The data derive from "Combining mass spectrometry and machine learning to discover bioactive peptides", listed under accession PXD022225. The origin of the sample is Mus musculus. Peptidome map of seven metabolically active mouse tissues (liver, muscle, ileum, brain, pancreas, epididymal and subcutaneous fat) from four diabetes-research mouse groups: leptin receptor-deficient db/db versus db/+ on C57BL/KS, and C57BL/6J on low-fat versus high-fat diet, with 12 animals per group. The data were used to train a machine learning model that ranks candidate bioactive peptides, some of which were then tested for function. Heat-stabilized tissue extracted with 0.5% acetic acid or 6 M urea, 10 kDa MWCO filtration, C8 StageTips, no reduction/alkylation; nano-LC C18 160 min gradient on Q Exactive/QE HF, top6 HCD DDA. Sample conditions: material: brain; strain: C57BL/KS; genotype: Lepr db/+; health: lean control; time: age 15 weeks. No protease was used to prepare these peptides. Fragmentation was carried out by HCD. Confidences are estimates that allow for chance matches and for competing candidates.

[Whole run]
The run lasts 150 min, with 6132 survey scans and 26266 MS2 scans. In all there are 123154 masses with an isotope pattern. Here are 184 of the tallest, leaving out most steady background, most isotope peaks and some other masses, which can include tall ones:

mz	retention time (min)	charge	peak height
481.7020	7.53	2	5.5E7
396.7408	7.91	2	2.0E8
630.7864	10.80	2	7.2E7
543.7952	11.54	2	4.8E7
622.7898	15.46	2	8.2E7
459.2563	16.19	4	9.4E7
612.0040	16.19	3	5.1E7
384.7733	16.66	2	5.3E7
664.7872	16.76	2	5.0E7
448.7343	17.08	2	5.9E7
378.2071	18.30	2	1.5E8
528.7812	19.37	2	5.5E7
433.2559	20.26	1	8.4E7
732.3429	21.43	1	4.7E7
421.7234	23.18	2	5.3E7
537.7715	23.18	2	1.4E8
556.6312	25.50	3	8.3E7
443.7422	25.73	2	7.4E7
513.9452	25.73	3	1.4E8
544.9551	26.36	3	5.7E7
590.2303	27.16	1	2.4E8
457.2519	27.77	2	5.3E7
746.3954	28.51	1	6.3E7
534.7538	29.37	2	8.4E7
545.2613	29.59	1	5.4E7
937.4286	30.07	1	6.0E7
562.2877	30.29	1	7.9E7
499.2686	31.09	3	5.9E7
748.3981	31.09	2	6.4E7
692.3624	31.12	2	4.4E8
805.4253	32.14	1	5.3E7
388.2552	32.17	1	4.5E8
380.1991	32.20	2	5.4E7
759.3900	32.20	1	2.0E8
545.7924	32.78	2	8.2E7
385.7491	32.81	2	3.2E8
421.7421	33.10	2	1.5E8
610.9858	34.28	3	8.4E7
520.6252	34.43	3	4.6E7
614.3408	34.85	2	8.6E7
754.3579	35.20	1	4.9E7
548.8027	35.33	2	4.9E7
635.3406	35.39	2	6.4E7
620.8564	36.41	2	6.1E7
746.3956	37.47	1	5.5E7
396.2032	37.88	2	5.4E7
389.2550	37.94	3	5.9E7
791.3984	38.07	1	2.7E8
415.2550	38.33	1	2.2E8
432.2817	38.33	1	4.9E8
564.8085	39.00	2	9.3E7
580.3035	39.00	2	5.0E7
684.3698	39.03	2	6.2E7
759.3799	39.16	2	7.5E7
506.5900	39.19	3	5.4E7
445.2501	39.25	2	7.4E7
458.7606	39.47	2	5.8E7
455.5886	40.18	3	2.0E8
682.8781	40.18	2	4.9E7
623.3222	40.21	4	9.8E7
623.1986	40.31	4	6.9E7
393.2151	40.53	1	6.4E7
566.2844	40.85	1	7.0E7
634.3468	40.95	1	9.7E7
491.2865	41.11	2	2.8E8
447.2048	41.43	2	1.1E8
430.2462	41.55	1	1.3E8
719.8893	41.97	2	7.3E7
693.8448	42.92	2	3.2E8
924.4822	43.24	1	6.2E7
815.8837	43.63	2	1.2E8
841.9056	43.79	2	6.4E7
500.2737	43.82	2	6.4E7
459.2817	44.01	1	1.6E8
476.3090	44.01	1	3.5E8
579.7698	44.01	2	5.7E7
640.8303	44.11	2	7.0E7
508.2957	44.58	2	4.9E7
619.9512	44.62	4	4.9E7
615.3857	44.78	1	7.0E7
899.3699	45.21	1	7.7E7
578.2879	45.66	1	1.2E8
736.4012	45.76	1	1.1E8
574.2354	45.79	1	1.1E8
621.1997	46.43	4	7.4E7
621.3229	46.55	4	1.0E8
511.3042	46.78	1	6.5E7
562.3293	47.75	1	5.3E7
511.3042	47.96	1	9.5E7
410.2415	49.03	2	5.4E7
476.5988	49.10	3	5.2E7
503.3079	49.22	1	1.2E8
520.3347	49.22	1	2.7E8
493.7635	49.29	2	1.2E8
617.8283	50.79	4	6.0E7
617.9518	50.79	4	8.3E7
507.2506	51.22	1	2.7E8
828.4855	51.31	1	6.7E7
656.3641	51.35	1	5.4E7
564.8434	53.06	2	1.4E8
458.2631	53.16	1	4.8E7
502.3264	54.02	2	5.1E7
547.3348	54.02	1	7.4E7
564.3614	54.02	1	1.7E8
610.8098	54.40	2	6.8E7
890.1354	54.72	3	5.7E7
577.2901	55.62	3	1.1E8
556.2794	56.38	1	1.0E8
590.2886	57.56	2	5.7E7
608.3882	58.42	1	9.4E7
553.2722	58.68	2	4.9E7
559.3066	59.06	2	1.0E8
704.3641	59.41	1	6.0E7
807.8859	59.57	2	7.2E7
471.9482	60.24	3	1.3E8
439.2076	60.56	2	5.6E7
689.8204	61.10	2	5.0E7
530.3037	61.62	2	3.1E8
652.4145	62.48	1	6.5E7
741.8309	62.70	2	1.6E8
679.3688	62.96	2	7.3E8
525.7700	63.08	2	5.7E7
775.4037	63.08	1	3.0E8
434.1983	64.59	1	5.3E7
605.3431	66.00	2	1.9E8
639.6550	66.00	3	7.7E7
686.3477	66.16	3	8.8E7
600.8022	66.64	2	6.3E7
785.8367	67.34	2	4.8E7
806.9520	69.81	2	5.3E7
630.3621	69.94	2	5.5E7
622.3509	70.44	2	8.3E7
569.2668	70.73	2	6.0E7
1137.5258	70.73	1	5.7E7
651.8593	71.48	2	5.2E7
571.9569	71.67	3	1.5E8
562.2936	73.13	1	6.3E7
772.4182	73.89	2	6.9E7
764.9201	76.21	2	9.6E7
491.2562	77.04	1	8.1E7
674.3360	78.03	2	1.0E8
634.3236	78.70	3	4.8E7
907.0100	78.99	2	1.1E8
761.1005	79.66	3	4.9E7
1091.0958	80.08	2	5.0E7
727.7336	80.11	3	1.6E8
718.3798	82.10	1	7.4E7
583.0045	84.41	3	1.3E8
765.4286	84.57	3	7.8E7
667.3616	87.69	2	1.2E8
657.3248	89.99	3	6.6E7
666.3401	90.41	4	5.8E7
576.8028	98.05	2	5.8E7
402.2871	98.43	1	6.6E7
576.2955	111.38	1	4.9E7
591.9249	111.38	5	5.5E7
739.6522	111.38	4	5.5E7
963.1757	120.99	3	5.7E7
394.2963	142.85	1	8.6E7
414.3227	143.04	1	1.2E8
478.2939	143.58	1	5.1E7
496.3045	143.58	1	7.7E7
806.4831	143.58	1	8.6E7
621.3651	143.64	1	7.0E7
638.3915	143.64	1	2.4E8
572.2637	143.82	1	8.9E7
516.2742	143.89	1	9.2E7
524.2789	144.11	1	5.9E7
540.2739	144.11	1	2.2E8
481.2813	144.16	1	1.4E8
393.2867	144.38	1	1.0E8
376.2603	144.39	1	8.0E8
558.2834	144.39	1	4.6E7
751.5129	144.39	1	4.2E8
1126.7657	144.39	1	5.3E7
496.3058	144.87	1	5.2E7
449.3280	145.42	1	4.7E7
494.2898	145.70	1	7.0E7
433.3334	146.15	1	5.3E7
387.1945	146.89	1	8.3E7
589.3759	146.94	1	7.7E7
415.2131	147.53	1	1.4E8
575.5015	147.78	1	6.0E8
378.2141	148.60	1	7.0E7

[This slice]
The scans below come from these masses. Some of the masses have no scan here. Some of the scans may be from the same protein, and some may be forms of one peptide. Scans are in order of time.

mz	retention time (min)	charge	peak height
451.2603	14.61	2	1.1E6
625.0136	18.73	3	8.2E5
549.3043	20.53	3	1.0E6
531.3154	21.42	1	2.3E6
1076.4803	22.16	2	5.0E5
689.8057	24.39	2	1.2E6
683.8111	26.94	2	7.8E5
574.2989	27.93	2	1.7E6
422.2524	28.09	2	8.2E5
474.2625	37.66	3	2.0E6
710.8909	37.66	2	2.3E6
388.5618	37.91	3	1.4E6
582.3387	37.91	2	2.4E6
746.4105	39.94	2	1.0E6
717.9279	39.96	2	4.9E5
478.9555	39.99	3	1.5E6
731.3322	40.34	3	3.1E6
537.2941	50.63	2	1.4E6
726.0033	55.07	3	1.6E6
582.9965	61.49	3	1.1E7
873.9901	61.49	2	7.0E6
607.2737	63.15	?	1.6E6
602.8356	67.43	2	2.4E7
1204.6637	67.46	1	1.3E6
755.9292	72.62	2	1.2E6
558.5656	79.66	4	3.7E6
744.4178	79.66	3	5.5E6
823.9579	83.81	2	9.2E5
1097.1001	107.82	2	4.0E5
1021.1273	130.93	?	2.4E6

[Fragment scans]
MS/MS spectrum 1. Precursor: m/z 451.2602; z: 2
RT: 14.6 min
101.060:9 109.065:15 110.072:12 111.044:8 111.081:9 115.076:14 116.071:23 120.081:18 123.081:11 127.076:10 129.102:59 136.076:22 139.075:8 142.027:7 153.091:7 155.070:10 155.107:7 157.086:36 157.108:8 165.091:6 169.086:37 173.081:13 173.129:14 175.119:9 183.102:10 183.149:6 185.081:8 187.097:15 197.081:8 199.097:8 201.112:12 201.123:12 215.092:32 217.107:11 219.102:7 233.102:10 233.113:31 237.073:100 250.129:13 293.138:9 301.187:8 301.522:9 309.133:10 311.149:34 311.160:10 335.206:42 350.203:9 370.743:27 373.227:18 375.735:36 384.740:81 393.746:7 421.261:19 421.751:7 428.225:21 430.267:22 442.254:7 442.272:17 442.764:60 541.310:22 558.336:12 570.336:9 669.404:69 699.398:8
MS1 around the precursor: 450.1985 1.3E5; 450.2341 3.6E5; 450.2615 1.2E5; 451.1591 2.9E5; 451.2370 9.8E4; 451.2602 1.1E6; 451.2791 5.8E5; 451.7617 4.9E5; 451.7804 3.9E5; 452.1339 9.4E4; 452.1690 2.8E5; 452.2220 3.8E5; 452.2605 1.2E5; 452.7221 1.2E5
Top hit: VGRDLKVD
Conf.: fairly confident
Source protein: Leukotriene A-4 hydrolase (Lta4h, P24527)
Annotation: 129.102 is a2, 233.113 is y2, 335.206 is b6²⁺, 375.735 is b7-H2O²⁺, 384.740 is b7²⁺, 428.225 is b4, 442.254 is p-H2O²⁺, 541.310 is b5, 669.404 is b6

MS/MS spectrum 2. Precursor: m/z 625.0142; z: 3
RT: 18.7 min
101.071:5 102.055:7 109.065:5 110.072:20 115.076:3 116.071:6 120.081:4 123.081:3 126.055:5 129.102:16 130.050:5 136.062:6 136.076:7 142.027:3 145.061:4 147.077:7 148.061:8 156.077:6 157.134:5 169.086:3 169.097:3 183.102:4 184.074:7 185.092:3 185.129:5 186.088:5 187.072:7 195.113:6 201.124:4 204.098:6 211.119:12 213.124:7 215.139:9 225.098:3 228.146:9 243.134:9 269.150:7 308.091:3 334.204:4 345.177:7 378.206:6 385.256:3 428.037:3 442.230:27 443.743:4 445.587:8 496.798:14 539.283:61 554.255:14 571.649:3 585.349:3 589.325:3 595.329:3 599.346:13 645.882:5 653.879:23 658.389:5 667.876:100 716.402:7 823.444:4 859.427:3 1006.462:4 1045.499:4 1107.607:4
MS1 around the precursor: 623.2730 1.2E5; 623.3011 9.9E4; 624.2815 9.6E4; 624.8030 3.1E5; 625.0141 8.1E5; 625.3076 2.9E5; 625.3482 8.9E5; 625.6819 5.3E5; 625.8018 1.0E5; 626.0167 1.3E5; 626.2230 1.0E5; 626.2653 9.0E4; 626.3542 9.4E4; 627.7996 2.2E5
Top hit: ARPVSRPAPPPAHPPPSAA
Conf.: fairly confident
Source protein: Coiled-coil-helix-coiled-coil-helix domain containing 10 (Chchd10, Q7TNL9)
Annotation: 110.072 is H immonium, 169.097 is int(PA), 185.092 is int(PS), 195.113 is int(PP), 211.119 is b2-NH3, 228.146 is b2, 334.204 is b6²⁺, 345.177 is y4, 442.230 is y5, 539.283 is y6, 599.346 is b12²⁺, 667.876 is b13²⁺, 716.402 is b14²⁺, 823.444 is y17²⁺

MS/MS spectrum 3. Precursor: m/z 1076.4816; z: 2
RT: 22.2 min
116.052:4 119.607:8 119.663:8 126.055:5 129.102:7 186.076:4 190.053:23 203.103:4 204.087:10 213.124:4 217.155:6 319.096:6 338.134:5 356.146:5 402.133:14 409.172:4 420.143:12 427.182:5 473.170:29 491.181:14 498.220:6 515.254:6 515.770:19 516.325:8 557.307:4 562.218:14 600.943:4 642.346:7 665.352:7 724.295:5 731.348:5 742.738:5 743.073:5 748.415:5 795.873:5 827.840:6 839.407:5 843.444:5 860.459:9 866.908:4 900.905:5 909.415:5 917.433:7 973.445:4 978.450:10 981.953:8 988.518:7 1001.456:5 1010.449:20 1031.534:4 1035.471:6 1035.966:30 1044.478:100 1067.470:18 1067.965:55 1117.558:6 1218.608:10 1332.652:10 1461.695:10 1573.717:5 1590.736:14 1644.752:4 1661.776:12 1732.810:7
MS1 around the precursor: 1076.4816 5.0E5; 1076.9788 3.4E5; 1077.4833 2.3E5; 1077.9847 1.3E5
Top hit: unknown

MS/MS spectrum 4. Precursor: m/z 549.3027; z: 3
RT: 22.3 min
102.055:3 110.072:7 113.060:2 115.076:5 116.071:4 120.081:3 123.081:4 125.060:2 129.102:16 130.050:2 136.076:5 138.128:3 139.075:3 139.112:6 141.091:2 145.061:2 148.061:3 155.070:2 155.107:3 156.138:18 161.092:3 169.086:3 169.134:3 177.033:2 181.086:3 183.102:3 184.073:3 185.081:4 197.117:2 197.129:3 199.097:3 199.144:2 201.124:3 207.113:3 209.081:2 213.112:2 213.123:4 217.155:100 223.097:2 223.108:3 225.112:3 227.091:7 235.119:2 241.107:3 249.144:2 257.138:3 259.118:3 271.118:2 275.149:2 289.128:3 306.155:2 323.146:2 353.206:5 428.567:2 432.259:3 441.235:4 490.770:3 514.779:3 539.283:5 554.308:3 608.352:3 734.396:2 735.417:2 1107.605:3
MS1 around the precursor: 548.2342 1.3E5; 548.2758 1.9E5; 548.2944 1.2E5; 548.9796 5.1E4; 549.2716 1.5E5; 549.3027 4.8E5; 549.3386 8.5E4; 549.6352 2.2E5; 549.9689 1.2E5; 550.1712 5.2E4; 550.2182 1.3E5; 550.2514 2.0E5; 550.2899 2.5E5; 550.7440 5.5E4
Top hit: PVSRPAPPPAHPPPSAA
Conf.: fairly confident
Source protein: Coiled-coil-helix-coiled-coil-helix domain containing 10 (Chchd10, Q7TNL9)
Annotation: 110.072 is H immonium, 161.092 is y2, 169.134 is a2, 197.129 is b2, 353.206 is b7²⁺, 539.283 is y6, 554.308 is b11²⁺, 608.352 is b6, 734.396 is b15-H2O²⁺, 1107.605 is b11

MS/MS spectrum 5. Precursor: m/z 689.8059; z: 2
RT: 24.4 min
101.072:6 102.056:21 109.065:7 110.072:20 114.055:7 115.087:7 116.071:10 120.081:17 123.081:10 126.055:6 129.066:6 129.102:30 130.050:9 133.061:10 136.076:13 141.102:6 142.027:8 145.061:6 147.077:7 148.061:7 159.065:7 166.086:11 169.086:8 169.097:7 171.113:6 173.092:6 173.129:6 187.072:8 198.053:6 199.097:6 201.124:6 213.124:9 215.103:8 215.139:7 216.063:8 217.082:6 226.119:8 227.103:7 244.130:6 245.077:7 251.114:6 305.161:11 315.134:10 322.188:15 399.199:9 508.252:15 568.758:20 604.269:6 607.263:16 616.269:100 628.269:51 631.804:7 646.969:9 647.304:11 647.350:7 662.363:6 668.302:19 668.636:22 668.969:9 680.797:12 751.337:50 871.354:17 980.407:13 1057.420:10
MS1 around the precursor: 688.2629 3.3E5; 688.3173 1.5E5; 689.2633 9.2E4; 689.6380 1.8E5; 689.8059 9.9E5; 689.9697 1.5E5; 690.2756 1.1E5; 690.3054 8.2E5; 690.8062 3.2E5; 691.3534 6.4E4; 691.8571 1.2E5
Top hit: (+42.01)-AERGGDGGEGERF
Conf.: confident
Source protein: Transcription elongation regulator 1 (Tcerg1, Q8CGF7)
Annotation: 102.056 is E immonium, 114.055 is b1, 120.081 is F immonium, 166.086 is y1, 215.103 is a2, 305.161 is y2-NH3, 322.188 is y2, 399.199 is b3, 508.252 is y4, 568.758 is y11²⁺, 607.263 is b12²⁺, 628.269 is b6, 680.797 is p-H2O²⁺, 751.337 is y7, 871.354 is b9, 980.407 is y10, 1057.420 is b11

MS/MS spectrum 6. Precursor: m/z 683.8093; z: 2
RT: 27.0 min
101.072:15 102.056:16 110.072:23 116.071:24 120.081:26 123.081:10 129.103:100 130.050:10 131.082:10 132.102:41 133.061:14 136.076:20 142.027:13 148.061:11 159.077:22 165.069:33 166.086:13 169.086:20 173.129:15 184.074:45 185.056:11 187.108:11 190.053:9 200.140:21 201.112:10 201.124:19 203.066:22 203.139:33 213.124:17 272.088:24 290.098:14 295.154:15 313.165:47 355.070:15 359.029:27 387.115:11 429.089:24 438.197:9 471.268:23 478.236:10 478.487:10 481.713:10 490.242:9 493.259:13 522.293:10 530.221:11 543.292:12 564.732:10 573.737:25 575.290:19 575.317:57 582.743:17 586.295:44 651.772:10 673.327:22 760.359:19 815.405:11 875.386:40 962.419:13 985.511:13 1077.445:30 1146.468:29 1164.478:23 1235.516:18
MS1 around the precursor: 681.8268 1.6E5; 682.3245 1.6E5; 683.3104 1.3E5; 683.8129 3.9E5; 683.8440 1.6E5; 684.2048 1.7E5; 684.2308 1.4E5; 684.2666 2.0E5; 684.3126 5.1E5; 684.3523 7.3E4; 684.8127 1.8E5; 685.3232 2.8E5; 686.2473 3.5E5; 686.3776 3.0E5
Top hit: RNSLDSSDSDSAL
Conf.: confident
Source protein: Uncharacterized protein C11orf96 homolog (Ag2, Q3UPL5)
Annotation: 132.102 is y1, 203.139 is y2, 272.088 is int(DSS-H2O), 290.098 is int(DSS), 438.197 is b8²⁺, 471.268 is b4, 481.713 is b9²⁺, 530.221 is b10-H2O²⁺, 573.737 is b11-H2O²⁺, 582.743 is b11²⁺, 586.295 is b5, 673.327 is b6, 760.359 is b7, 875.386 is b8, 962.419 is b9, 1077.445 is b10, 1146.468 is b11-H2O, 1164.478 is b11, 1235.516 is b12

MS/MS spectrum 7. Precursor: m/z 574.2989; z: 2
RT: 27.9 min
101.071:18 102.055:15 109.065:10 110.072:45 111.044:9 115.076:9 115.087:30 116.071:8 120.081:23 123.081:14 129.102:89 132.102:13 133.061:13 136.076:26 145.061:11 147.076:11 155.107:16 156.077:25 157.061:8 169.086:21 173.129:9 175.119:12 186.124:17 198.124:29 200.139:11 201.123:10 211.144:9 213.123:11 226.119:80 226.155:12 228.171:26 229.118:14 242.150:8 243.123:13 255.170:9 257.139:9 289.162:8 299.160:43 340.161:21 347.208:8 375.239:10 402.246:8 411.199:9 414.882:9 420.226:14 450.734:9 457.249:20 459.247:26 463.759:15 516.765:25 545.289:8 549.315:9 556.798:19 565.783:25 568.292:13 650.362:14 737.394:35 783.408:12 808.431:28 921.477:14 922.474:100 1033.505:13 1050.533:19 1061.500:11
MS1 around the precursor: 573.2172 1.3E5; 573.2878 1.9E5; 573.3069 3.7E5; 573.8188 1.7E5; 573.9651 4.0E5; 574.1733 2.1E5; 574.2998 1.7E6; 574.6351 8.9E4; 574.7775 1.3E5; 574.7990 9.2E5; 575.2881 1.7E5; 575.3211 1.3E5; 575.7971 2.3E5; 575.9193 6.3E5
Top hit: PQNASTFINR
Conf.: confident
Source protein: 4-aminobutyrate aminotransferase, mitochondrial (Abat, P61922)
Annotation: 101.071 is Q immonium, 120.081 is F immonium, 175.119 is y1, 198.124 is a2, 226.119 is b2, 289.162 is y2, 340.161 is b3, 402.246 is y3, 411.199 is b4, 516.765 is y9-H2O²⁺, 549.315 is y4, 565.783 is p-NH3²⁺, 650.362 is y5, 737.394 is y6, 808.431 is y7, 922.474 is y8, 1033.505 is y9-NH3, 1050.533 is y9

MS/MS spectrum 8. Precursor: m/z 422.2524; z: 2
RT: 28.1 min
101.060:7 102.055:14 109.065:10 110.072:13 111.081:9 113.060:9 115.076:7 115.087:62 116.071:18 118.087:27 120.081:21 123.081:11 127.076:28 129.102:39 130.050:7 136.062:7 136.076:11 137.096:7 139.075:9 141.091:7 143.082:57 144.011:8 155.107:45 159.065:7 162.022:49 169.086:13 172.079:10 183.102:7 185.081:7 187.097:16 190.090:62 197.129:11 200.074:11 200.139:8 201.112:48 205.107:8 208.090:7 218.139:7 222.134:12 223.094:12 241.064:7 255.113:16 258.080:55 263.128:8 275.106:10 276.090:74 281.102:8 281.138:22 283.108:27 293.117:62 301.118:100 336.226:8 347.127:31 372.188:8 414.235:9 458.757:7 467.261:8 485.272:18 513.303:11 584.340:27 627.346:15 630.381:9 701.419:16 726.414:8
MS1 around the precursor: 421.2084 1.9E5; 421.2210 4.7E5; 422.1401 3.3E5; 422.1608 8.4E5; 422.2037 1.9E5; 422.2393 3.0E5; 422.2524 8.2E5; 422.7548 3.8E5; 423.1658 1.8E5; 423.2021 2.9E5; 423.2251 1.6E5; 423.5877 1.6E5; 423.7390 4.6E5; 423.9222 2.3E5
Top hit: AAAGDKLVV
Conf.: leaning
Source protein: Thioredoxin (Txn, P10639), if the peptide is right
Annotation: 115.087 is a2, 118.087 is y1, 143.082 is b2, 627.346 is b7, 630.381 is y6, 701.419 is y7, 726.414 is b8

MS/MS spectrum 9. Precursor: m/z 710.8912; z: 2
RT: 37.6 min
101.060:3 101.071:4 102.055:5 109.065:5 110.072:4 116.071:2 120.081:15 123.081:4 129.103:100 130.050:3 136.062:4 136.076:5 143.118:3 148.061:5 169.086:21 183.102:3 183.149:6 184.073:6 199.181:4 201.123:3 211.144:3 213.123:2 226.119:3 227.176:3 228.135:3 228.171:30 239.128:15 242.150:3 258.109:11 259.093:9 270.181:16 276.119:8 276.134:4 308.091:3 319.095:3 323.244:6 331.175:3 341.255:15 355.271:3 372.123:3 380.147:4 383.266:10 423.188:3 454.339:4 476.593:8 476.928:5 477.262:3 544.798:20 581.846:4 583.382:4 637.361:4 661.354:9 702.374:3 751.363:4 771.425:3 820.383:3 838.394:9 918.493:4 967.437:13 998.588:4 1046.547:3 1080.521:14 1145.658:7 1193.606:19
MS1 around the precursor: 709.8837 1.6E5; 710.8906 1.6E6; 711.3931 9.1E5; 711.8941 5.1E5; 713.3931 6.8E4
Top hit: VKLIESKEAFQE
Conf.: confident
Source protein: Thioredoxin (Txn, P10639)
Annotation: 101.071 is Q immonium, 102.055 is E immonium, 120.081 is F immonium, 130.050 is y1-H2O, 148.061 is y1, 211.144 is b2-NH3, 228.171 is b2, 258.109 is y2-H2O, 259.093 is y2-NH3, 276.119 is y2, 323.244 is b3-H2O, 341.255 is b3, 355.271 is int(KLI), 423.188 is y3, 454.339 is b4, 583.382 is b5, 637.361 is b11²⁺, 661.354 is y11²⁺, 702.374 is p-NH3²⁺, 751.363 is y6, 820.383 is y7-H2O, 838.394 is y7, 967.437 is y8, 998.588 is b9, 1080.521 is y9, 1145.658 is b10, 1193.606 is y10

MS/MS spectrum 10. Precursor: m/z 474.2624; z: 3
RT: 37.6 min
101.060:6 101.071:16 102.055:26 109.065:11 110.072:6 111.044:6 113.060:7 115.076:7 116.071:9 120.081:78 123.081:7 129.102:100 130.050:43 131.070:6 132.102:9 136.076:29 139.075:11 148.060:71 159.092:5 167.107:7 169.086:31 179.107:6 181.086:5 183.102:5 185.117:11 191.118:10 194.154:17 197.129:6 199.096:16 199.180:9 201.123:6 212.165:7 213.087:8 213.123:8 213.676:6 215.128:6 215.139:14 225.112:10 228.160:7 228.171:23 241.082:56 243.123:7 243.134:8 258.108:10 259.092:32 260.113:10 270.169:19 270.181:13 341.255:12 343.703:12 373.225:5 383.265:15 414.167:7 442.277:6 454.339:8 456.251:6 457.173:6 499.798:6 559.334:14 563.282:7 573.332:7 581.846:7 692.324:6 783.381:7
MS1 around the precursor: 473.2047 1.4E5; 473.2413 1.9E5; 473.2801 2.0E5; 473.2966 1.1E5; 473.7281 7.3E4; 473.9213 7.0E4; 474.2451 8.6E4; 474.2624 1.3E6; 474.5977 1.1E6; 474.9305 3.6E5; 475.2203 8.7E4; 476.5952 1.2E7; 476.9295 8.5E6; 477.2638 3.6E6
Same neutral mass as scan 9, in a different charge state and at about the same time. The peaks in common include that scan's b2, b3, b4 and y1.
Top hit: VKLIESKEAFQE
Conf.: confident
Source protein: Thioredoxin (Txn, P10639)
Annotation: 101.071 is Q immonium, 102.055 is E immonium, 120.081 is F immonium, 130.050 is y1-H2O, 148.060 is y1, 228.171 is b2, 258.108 is y2-H2O, 259.092 is y2-NH3, 341.255 is b3, 454.339 is b4, 499.798 is b9²⁺, 573.332 is b10²⁺

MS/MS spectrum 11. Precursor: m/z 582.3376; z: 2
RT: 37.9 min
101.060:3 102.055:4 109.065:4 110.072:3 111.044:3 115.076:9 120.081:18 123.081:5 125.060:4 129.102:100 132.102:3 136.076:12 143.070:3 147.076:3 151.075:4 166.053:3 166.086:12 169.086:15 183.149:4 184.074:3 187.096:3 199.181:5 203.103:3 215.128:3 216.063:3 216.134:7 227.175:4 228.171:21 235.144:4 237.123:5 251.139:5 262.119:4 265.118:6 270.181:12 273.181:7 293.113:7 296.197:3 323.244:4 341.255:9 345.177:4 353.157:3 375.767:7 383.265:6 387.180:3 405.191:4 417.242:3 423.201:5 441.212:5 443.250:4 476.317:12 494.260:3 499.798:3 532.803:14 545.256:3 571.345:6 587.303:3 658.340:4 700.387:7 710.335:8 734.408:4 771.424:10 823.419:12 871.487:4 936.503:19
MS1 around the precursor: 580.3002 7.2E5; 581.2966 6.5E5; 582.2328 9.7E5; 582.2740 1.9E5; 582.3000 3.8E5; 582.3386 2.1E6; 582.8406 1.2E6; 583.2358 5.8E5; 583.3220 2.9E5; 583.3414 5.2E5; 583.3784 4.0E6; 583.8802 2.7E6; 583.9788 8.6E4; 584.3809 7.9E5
Compared with scan 10, this peptide measures about 257.10 Da lighter. Shared peaks include scan 10's b2, b3 and b9²⁺.
Top hit: VKLIESKEAF
Conf.: confident
Source protein: Thioredoxin (Txn, P10639)
Annotation: 102.055 is E immonium, 120.081 is F immonium, 166.086 is y1, 228.171 is b2, 237.123 is y2, 323.244 is b3-H2O, 341.255 is b3, 345.177 is int(ESK), 443.250 is int(LIES), 494.260 is y4, 499.798 is b9²⁺, 532.803 is y9²⁺, 710.335 is y6, 823.419 is y7, 936.503 is y8

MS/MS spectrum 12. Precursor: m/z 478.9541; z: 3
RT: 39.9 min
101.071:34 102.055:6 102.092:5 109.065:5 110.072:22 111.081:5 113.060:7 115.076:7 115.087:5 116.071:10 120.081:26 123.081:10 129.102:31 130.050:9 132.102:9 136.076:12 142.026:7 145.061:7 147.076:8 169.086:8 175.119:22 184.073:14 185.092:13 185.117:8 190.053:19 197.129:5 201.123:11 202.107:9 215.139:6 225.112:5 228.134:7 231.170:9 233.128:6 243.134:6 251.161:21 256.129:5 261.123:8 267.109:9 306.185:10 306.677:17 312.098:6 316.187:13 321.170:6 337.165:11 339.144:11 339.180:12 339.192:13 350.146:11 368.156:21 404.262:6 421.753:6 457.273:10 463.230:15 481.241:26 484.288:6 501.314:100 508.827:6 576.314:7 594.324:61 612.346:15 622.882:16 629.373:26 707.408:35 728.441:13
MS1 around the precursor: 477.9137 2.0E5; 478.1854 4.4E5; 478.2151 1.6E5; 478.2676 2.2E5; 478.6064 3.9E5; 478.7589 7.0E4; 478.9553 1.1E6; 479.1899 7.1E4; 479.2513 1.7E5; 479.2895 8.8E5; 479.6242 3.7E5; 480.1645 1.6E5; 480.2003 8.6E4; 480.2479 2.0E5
Top hit: (+42.01)-SHTILLVQPTKR
Conf.: confident
Source protein: Enhancer of rudimentary homolog (Erh, P84089)
Annotation: 101.071 is Q immonium, 102.055 is a1, 110.072 is H immonium, 130.050 is b1, 175.119 is y1, 197.129 is int(TI-H2O), 215.139 is int(TI), 228.134 is int(VQ), 251.161 is y4²⁺, 267.109 is b2, 306.185 is y5-H2O²⁺, 306.677 is y5-NH3²⁺, 350.146 is b3-H2O, 368.156 is b3, 404.262 is y3, 463.230 is b4-H2O, 481.241 is b4, 484.288 is y4-NH3, 501.314 is y4, 576.314 is b5-H2O, 594.324 is b5, 612.346 is y5-NH3, 629.373 is y5, 707.408 is b6, 728.441 is y6

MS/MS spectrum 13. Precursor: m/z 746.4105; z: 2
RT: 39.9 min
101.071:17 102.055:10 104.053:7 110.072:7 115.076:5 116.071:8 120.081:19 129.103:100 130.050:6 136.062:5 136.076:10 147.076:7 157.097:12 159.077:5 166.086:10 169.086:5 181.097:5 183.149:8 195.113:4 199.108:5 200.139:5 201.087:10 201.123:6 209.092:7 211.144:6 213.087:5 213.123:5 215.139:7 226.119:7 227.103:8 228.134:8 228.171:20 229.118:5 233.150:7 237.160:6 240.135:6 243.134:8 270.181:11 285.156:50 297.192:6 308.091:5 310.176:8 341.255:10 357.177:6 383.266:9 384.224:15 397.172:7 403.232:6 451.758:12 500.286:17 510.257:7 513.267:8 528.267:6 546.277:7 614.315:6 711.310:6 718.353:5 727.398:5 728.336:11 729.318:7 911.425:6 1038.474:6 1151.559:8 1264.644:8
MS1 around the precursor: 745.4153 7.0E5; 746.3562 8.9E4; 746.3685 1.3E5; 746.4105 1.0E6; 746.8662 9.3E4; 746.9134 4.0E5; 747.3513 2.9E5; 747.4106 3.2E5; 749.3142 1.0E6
Compared with scan 9, this peptide measures about 71.04 Da heavier. The peaks in common include scan 9's b2 and b3. Moved by the same mass: that scan's y8 to 1038.474 (y9 here), y9 to 1151.559 (y10 here), y10 to 1264.644 (y11 here).
Top hit: VKLIESKEAFQEA
Conf.: fairly confident
Source protein: Thioredoxin (Txn, P10639)
Annotation: 101.071 is Q immonium, 102.055 is E immonium, 120.081 is F immonium, 201.087 is y2-H2O, 211.144 is b2-NH3, 228.171 is b2, 341.255 is b3, 1038.474 is y9, 1151.559 is y10, 1264.644 is y11

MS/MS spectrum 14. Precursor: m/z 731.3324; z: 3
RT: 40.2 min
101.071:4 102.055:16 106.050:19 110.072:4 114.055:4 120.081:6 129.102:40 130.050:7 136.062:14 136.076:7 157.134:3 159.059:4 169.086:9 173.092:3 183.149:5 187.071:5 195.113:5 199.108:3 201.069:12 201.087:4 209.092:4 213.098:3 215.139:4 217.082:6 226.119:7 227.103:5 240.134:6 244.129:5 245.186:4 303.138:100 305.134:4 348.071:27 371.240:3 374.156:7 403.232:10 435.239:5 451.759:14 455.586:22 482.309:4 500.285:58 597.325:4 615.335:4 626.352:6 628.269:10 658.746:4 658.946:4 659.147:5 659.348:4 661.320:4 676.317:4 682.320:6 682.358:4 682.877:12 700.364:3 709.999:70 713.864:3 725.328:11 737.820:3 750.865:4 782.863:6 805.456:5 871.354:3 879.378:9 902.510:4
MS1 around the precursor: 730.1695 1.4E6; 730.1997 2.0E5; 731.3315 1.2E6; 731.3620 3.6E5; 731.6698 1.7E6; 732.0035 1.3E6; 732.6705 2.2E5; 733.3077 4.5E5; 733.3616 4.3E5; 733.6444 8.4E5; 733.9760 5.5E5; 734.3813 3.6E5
Relative to scan 5, this peptide measures about 813.38 Da heavier. The peaks in common include scan 5's b1, b6 and b9.
Top hit: (+42.01)-AERGGDGGEGERFNPGELRM(+15.99)
Conf.: fairly confident
Source protein: Transcription elongation regulator 1 (Tcerg1, Q8CGF7)
Annotation: 102.055 is E immonium, 114.055 is b1, 120.081 is F immonium, 371.240 is y3-CH4SO, 435.239 is y3, 500.285 is y4-CH4SO, 628.269 is b6, 661.320 is y11²⁺, 709.999 is p-CH4SO³⁺, 725.328 is p-H2O³⁺, 737.820 is b14²⁺, 750.865 is y14-CH4SO²⁺, 782.863 is y14²⁺, 871.354 is b9, 879.378 is b17²⁺

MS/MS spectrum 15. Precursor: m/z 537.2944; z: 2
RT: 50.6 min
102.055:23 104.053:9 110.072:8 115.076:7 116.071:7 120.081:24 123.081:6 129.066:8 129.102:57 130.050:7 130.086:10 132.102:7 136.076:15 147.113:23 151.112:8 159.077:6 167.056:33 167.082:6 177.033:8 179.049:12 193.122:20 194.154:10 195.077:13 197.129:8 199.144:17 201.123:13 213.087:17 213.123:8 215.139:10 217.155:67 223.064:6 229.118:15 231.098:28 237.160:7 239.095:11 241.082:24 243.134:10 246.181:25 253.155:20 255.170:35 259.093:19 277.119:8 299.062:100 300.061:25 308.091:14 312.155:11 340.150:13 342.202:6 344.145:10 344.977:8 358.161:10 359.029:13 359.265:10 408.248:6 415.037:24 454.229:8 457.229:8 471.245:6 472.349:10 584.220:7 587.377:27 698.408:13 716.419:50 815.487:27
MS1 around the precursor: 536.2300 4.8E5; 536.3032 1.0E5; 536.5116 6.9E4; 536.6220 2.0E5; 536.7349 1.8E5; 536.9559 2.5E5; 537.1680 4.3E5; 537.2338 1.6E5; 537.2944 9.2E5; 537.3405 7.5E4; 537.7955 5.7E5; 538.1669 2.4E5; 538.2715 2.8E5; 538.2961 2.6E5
Top hit: EEVEDLIVK
Conf.: confident
Source protein: 4-aminobutyrate aminotransferase, mitochondrial (Abat, P61922)
Annotation: 102.055 is a1, 129.102 is y1-H2O, 130.086 is y1-NH3, 147.113 is y1, 231.098 is a2, 241.082 is b2-H2O, 246.181 is y2, 259.093 is b2, 340.150 is b3-H2O, 342.202 is int(DLI), 344.145 is int(VED), 358.161 is b3, 359.265 is y3, 408.248 is y7²⁺, 457.229 is int(VEDL), 471.245 is int(EDLI), 472.349 is y4, 584.220 is b5-H2O, 587.377 is y5, 698.408 is y6-H2O, 716.419 is y6, 815.487 is y7

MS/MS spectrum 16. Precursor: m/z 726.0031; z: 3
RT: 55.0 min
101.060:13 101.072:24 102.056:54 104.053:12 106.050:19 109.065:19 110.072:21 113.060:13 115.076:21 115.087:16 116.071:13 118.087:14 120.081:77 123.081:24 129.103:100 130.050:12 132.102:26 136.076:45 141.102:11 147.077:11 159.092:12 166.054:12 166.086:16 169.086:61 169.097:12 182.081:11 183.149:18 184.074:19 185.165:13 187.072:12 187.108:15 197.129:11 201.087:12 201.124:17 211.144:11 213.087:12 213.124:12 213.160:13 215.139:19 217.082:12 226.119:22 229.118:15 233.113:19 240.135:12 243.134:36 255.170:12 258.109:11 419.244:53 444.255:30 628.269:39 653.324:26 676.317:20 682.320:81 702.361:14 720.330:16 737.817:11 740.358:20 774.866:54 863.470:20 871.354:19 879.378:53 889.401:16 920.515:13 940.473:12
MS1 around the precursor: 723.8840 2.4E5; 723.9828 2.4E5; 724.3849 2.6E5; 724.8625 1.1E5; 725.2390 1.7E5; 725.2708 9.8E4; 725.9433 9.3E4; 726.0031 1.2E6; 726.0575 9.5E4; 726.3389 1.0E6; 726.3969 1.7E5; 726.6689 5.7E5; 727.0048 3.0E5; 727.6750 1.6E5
Compared with scan 14, the neutral mass is about 15.99 Da lighter. The peaks in common include that scan's b6, b9, b14²⁺ and b17²⁺. Shifted by that mass, divided by the ion's charge: that scan's y3 to 419.244, y11²⁺ to 653.324, y14²⁺ to 774.866.
Top hit: (+42.01)-AERGGDGGEGERFNPGELRM
Conf.: fairly confident
Source protein: Transcription elongation regulator 1 (Tcerg1, Q8CGF7)
Annotation: 102.056 is E immonium, 104.053 is M immonium, 120.081 is F immonium, 419.244 is y3, 628.269 is b6, 653.324 is y11²⁺, 702.361 is y6, 720.330 is p-NH3³⁺, 737.817 is b14²⁺, 774.866 is y14²⁺, 871.354 is b9, 879.378 is b17²⁺, 889.401 is y17²⁺

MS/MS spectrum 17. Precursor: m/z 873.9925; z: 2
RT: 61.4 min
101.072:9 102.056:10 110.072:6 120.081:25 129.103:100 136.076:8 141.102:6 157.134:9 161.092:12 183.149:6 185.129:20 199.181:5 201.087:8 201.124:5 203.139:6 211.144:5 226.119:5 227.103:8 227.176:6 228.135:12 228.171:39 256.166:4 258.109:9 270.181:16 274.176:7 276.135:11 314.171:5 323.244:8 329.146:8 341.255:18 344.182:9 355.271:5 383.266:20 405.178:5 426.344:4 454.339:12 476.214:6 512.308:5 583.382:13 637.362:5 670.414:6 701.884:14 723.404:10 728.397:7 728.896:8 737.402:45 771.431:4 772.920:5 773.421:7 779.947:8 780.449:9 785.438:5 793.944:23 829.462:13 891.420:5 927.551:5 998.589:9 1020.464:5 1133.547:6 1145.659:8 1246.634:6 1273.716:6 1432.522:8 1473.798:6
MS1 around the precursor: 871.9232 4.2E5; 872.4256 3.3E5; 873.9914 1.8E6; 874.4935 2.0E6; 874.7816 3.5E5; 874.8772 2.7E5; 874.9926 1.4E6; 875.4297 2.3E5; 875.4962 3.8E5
Compared with scan 9, the neutral mass is about 326.20 Da heavier. Recurring here: that scan's b2, b3, b4, b5, b9, b10 and b11²⁺.
Top hit: VKLIESKEAFQEALAA
Conf.: confident
Source protein: Thioredoxin (Txn, P10639)
Annotation: 101.072 is Q immonium, 102.056 is E immonium, 120.081 is F immonium, 157.134 is int(AL-CO), 161.092 is y2, 185.129 is int(AL), 199.181 is int(LI-CO), 201.087 is int(EA), 211.144 is b2-NH3, 227.176 is int(LI), 228.171 is b2, 256.166 is y3-H2O, 258.109 is int(QE), 274.176 is y3, 276.135 is int(FQ), 314.171 is int(EAL), 323.244 is b3-H2O, 329.146 is int(QEA), 341.255 is b3, 355.271 is int(KLI), 405.178 is int(FQE), 426.344 is a4, 454.339 is b4, 476.214 is int(EAFQ), 583.382 is b5, 637.362 is b11²⁺, 670.414 is b6, 701.884 is b12²⁺, 728.397 is b13-H2O²⁺, 728.896 is b13-H2O²⁺+i, 737.402 is b13²⁺, 785.438 is b14-NH3²⁺, 793.944 is b14²⁺, 829.462 is b15²⁺, 927.551 is b8, 998.589 is b9, 1145.659 is b10, 1273.716 is b11, 1473.798 is b13

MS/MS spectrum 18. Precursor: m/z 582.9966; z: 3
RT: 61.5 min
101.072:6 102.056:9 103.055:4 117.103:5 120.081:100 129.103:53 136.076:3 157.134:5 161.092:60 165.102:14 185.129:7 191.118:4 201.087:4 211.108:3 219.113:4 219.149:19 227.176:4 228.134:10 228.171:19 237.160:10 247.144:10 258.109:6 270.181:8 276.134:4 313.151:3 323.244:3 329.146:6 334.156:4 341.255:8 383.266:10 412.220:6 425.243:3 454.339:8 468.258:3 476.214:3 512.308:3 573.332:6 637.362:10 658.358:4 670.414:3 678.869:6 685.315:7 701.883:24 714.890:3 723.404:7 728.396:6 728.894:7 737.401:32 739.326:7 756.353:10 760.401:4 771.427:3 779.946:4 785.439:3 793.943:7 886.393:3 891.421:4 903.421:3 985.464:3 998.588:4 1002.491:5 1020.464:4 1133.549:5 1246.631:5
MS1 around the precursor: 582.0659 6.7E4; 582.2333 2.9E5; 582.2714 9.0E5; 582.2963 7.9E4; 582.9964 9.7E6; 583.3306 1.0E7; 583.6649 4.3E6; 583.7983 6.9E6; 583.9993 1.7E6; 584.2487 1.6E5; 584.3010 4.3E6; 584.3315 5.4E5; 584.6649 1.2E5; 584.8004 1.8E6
Same neutral mass as scan 17, in a different charge state and at about the same time. Shared peaks include that scan's b4, b6, b9, b11²⁺, b12²⁺, b13²⁺, b14²⁺ and y2.
Top hit: VKLIESKEAFQEALAA
Conf.: confident
Source protein: Thioredoxin (Txn, P10639)
Annotation: 101.072 is Q immonium, 102.056 is E immonium, 120.081 is F immonium, 157.134 is int(AL-CO), 161.092 is y2, 185.129 is int(AL), 191.118 is int(AF-CO), 201.087 is int(EA), 219.113 is int(AF), 227.176 is int(LI), 228.171 is b2, 258.109 is int(QE), 276.134 is int(FQ), 323.244 is b3-H2O, 329.146 is int(QEA), 341.255 is b3, 454.339 is b4, 476.214 is int(EAFQ), 573.332 is b10²⁺, 637.362 is b11²⁺, 670.414 is b6, 701.883 is b12²⁺, 728.396 is b13-H2O²⁺, 728.894 is b13-NH3²⁺, 737.401 is b13²⁺, 760.401 is y14²⁺, 793.943 is b14²⁺, 998.588 is b9

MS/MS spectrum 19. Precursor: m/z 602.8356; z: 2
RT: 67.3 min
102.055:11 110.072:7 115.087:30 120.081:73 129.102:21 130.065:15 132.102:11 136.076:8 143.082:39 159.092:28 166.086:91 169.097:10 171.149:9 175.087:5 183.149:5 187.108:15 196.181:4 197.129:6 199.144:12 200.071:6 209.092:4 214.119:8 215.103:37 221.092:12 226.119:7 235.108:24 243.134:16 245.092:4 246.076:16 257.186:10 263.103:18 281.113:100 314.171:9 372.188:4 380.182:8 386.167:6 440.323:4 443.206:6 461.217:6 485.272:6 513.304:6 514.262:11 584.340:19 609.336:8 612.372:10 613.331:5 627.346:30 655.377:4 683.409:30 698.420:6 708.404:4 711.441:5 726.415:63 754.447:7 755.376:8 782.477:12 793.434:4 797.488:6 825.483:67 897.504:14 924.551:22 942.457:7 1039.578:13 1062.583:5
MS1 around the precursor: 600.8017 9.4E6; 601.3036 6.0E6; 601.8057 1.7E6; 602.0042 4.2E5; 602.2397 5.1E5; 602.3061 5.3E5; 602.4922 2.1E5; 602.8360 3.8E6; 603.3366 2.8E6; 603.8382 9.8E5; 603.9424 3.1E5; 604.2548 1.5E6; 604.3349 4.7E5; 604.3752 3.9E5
Top hit: AAAGDKLVVVDF
Conf.: confident
Source protein: Thioredoxin (Txn, P10639)
Annotation: 115.087 is a2, 120.081 is F immonium, 143.082 is b2, 166.086 is y1, 171.149 is int(VV-CO), 187.108 is int(VD-CO), 199.144 is int(VV), 214.119 is b3, 215.103 is int(VD), 263.103 is y2-H2O, 281.113 is y2, 314.171 is int(VVD), 372.188 is int(AGDK), 380.182 is y3, 386.167 is b5, 440.323 is int(KLVV), 514.262 is b6, 609.336 is b7-H2O, 627.346 is b7, 698.420 is a8, 708.404 is b8-H2O, 726.415 is b8, 797.488 is a9, 825.483 is b9, 924.551 is b10, 1039.578 is b11, 1062.583 is y10

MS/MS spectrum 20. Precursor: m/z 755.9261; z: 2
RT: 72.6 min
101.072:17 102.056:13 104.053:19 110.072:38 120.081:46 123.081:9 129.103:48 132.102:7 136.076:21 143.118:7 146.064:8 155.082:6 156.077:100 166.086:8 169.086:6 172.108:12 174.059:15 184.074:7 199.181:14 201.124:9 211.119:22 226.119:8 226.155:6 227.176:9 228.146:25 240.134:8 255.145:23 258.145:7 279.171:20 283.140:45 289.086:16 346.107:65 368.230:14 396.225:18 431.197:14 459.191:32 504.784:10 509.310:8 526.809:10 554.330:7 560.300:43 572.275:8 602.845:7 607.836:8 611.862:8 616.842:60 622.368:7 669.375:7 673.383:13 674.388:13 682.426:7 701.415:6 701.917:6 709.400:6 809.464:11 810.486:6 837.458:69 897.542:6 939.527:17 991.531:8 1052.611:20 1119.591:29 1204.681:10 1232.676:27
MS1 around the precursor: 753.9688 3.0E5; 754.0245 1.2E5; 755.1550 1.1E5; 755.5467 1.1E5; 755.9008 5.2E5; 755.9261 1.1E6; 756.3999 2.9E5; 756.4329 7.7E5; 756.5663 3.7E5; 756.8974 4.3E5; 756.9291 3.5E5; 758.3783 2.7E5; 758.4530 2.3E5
Top hit: ARPPSLSQPGQLIF
Conf.: confident
Source protein: Protein FAM171A2 (Fam171a2, A2A699)
Annotation: 101.072 is Q immonium, 120.081 is F immonium, 166.086 is y1, 211.119 is b2-NH3, 228.146 is b2, 279.171 is y2, 283.140 is int(QPG), 396.225 is int(PGQL), 509.310 is int(PGQLI), 560.300 is b11²⁺, 607.836 is b12-H2O²⁺, 616.842 is b12²⁺, 622.368 is b6, 673.383 is b13²⁺, 674.388 is y6, 709.400 is b7, 809.464 is a8, 837.458 is b8, 991.531 is b10, 1119.591 is b11, 1204.681 is a12, 1232.676 is b12

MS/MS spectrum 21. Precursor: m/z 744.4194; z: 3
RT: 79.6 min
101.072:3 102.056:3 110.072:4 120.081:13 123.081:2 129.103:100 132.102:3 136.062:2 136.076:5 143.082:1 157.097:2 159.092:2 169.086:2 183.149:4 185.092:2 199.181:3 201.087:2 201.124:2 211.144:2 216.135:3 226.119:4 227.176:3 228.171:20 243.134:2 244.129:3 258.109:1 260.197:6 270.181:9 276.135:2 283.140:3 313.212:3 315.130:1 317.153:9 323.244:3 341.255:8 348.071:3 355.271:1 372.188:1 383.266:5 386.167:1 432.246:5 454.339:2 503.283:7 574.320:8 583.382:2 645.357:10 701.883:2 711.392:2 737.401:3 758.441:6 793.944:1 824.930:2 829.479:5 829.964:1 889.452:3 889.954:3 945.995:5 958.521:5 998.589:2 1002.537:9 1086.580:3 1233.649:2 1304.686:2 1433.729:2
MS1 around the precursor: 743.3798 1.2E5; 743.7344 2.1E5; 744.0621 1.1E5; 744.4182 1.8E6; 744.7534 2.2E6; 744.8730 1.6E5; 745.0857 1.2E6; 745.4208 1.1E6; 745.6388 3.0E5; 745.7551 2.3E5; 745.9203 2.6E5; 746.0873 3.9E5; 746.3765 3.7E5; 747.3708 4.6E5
Compared with scan 17, this peptide measures about 484.27 Da heavier. Shared peaks include that scan's b2, b3, b4, b5, b9, b12²⁺, b13²⁺ and b14²⁺. Shifted by that mass: scan 17's y2 to 645.357 (y7 here), y3 to 758.441 (y8 here).
Top hit: VKLIESKEAFQEALAAAGDKL
Conf.: confident
Source protein: Thioredoxin (Txn, P10639)
Annotation: 101.072 is Q immonium, 102.056 is E immonium, 120.081 is F immonium, 132.102 is y1, 143.082 is int(AA), 199.181 is int(LI-CO), 201.087 is int(EA), 211.144 is b2-NH3, 216.135 is int(SK), 227.176 is int(LI), 228.171 is b2, 243.134 is int(IE), 244.129 is int(DK), 258.109 is int(QE), 260.197 is y2, 276.135 is int(FQ), 315.130 is int(AAGD), 323.244 is b3-H2O, 341.255 is b3, 355.271 is int(KLI), 372.188 is int(AGDK), 432.246 is y4, 454.339 is b4, 503.283 is y5, 574.320 is y6, 583.382 is b5, 645.357 is y7, 701.883 is b12²⁺, 711.392 is y20³⁺, 737.401 is b13²⁺, 758.441 is y8, 793.944 is b14²⁺, 824.930 is y16²⁺, 829.479 is y9, 889.452 is y17²⁺, 889.954 is y17²⁺+i, 945.995 is y18²⁺, 958.521 is y10, 998.589 is b9, 1002.537 is y19²⁺, 1086.580 is y11, 1233.649 is y12, 1304.686 is y13, 1433.729 is y14

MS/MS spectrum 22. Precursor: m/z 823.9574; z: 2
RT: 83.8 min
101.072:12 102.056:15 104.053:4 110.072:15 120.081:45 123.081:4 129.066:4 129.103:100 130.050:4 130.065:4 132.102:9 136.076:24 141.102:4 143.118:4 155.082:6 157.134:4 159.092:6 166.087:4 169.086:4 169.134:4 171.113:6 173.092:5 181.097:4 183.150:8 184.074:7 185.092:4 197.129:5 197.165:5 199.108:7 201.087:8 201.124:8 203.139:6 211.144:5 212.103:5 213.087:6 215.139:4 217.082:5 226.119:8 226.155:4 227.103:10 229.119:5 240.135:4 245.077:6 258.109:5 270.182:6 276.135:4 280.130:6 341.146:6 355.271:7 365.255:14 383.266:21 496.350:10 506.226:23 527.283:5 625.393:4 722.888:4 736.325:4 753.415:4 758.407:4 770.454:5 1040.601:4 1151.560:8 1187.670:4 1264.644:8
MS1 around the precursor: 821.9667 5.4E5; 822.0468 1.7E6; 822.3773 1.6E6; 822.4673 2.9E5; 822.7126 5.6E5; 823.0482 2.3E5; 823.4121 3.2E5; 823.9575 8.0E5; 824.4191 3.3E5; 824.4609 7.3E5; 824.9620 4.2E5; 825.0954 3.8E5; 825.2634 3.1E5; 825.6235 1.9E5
Top hit: (+42.01)-VKLIESKEAFQEAL
Conf.: confident
Source protein: Thioredoxin (Txn, P10639)
Annotation: 101.072 is Q immonium, 102.056 is E immonium, 120.081 is F immonium, 132.102 is y1, 203.139 is y2, 270.182 is b2, 355.271 is a3, 365.255 is b3-H2O, 383.266 is b3, 496.350 is b4, 625.393 is b5, 722.888 is b12²⁺, 753.415 is y13²⁺, 758.407 is b13²⁺, 1040.601 is b9, 1151.560 is y10, 1187.670 is b10, 1264.644 is y11

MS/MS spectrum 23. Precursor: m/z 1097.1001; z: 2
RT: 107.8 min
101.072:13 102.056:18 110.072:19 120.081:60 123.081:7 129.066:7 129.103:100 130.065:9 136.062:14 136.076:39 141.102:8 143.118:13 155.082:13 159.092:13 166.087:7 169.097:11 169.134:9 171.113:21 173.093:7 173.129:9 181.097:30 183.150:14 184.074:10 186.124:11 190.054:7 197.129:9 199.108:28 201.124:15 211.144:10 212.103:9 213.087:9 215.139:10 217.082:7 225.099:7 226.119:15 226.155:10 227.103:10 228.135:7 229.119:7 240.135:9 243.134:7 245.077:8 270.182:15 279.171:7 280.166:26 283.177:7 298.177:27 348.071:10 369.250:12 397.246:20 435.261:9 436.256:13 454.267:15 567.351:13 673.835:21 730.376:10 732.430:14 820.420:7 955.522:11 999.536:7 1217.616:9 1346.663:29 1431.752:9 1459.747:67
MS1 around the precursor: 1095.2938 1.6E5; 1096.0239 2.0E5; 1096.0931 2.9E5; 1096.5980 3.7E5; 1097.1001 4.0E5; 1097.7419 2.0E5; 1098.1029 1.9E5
Top hit: unidentified

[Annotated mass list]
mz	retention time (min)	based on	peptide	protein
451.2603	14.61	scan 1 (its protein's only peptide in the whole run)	VGRDLKVD	Lta4h (rests on one peptide)
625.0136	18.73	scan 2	ARPVSRPAPPPAHPPPSAA	Chchd10
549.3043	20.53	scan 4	PVSRPAPPPAHPPPSAA	Chchd10
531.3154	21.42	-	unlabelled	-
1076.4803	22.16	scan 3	unlabelled	-
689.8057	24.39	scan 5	(+42.01)-AERGGDGGEGERF	Tcerg1
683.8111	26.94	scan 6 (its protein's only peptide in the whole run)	RNSLDSSDSDSAL	Ag2 (rests on one peptide)
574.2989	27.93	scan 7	PQNASTFINR	Abat
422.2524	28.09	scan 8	AAAGDKLVV (uncertain)	Txn, if the peptide is right
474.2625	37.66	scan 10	VKLIESKEAFQE	Txn
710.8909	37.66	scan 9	VKLIESKEAFQE	Txn
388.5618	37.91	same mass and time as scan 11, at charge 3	VKLIESKEAF	Txn
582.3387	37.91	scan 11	VKLIESKEAF	Txn
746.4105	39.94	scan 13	VKLIESKEAFQEA	Txn
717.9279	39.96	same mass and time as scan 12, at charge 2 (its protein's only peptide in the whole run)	(+42.01)-SHTILLVQPTKR	Erh (rests on one peptide)
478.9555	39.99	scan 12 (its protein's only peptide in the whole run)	(+42.01)-SHTILLVQPTKR	Erh (rests on one peptide)
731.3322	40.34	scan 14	(+42.01)-AERGGDGGEGERFNPGELRM(+15.99)	Tcerg1
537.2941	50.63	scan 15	EEVEDLIVK	Abat
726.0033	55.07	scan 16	(+42.01)-AERGGDGGEGERFNPGELRM	Tcerg1
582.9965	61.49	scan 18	VKLIESKEAFQEALAA	Txn
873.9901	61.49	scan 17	VKLIESKEAFQEALAA	Txn
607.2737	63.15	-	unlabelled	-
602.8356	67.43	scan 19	AAAGDKLVVVDF	Txn
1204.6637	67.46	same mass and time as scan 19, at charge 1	AAAGDKLVVVDF	Txn
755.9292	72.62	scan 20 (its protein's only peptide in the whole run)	ARPPSLSQPGQLIF	Fam171a2 (rests on one peptide)
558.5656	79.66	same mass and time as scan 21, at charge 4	VKLIESKEAFQEALAAAGDKL	Txn
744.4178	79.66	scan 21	VKLIESKEAFQEALAAAGDKL	Txn
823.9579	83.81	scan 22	(+42.01)-VKLIESKEAFQEAL	Txn
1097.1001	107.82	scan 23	unlabelled	-
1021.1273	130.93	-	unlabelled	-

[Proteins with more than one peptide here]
- Scans 2 and 4: 2 peptides of Coiled-coil-helix-coiled-coil-helix domain containing 10 (Chchd10, Q7TNL9). These scans cover residues 10-28 of its 138 residues.
- Scans 5, 14 and 16: 2 peptides of Transcription elongation regulator 1 (Tcerg1, Q8CGF7). These scans cover residues 2-21 of its 1100 residues.
- Scans 7 and 15: 2 peptides of 4-aminobutyrate aminotransferase, mitochondrial (Abat, P61922). These scans cover residues 119-128 and 271-279 of its 500 residues.
- Scans 9, 10, 11, 13, 17, 18, 19, 21 and 22: 7 peptides of Thioredoxin (Txn, P10639). These scans cover residues 2-27 of its 105 residues. Scan 8 may belong here too.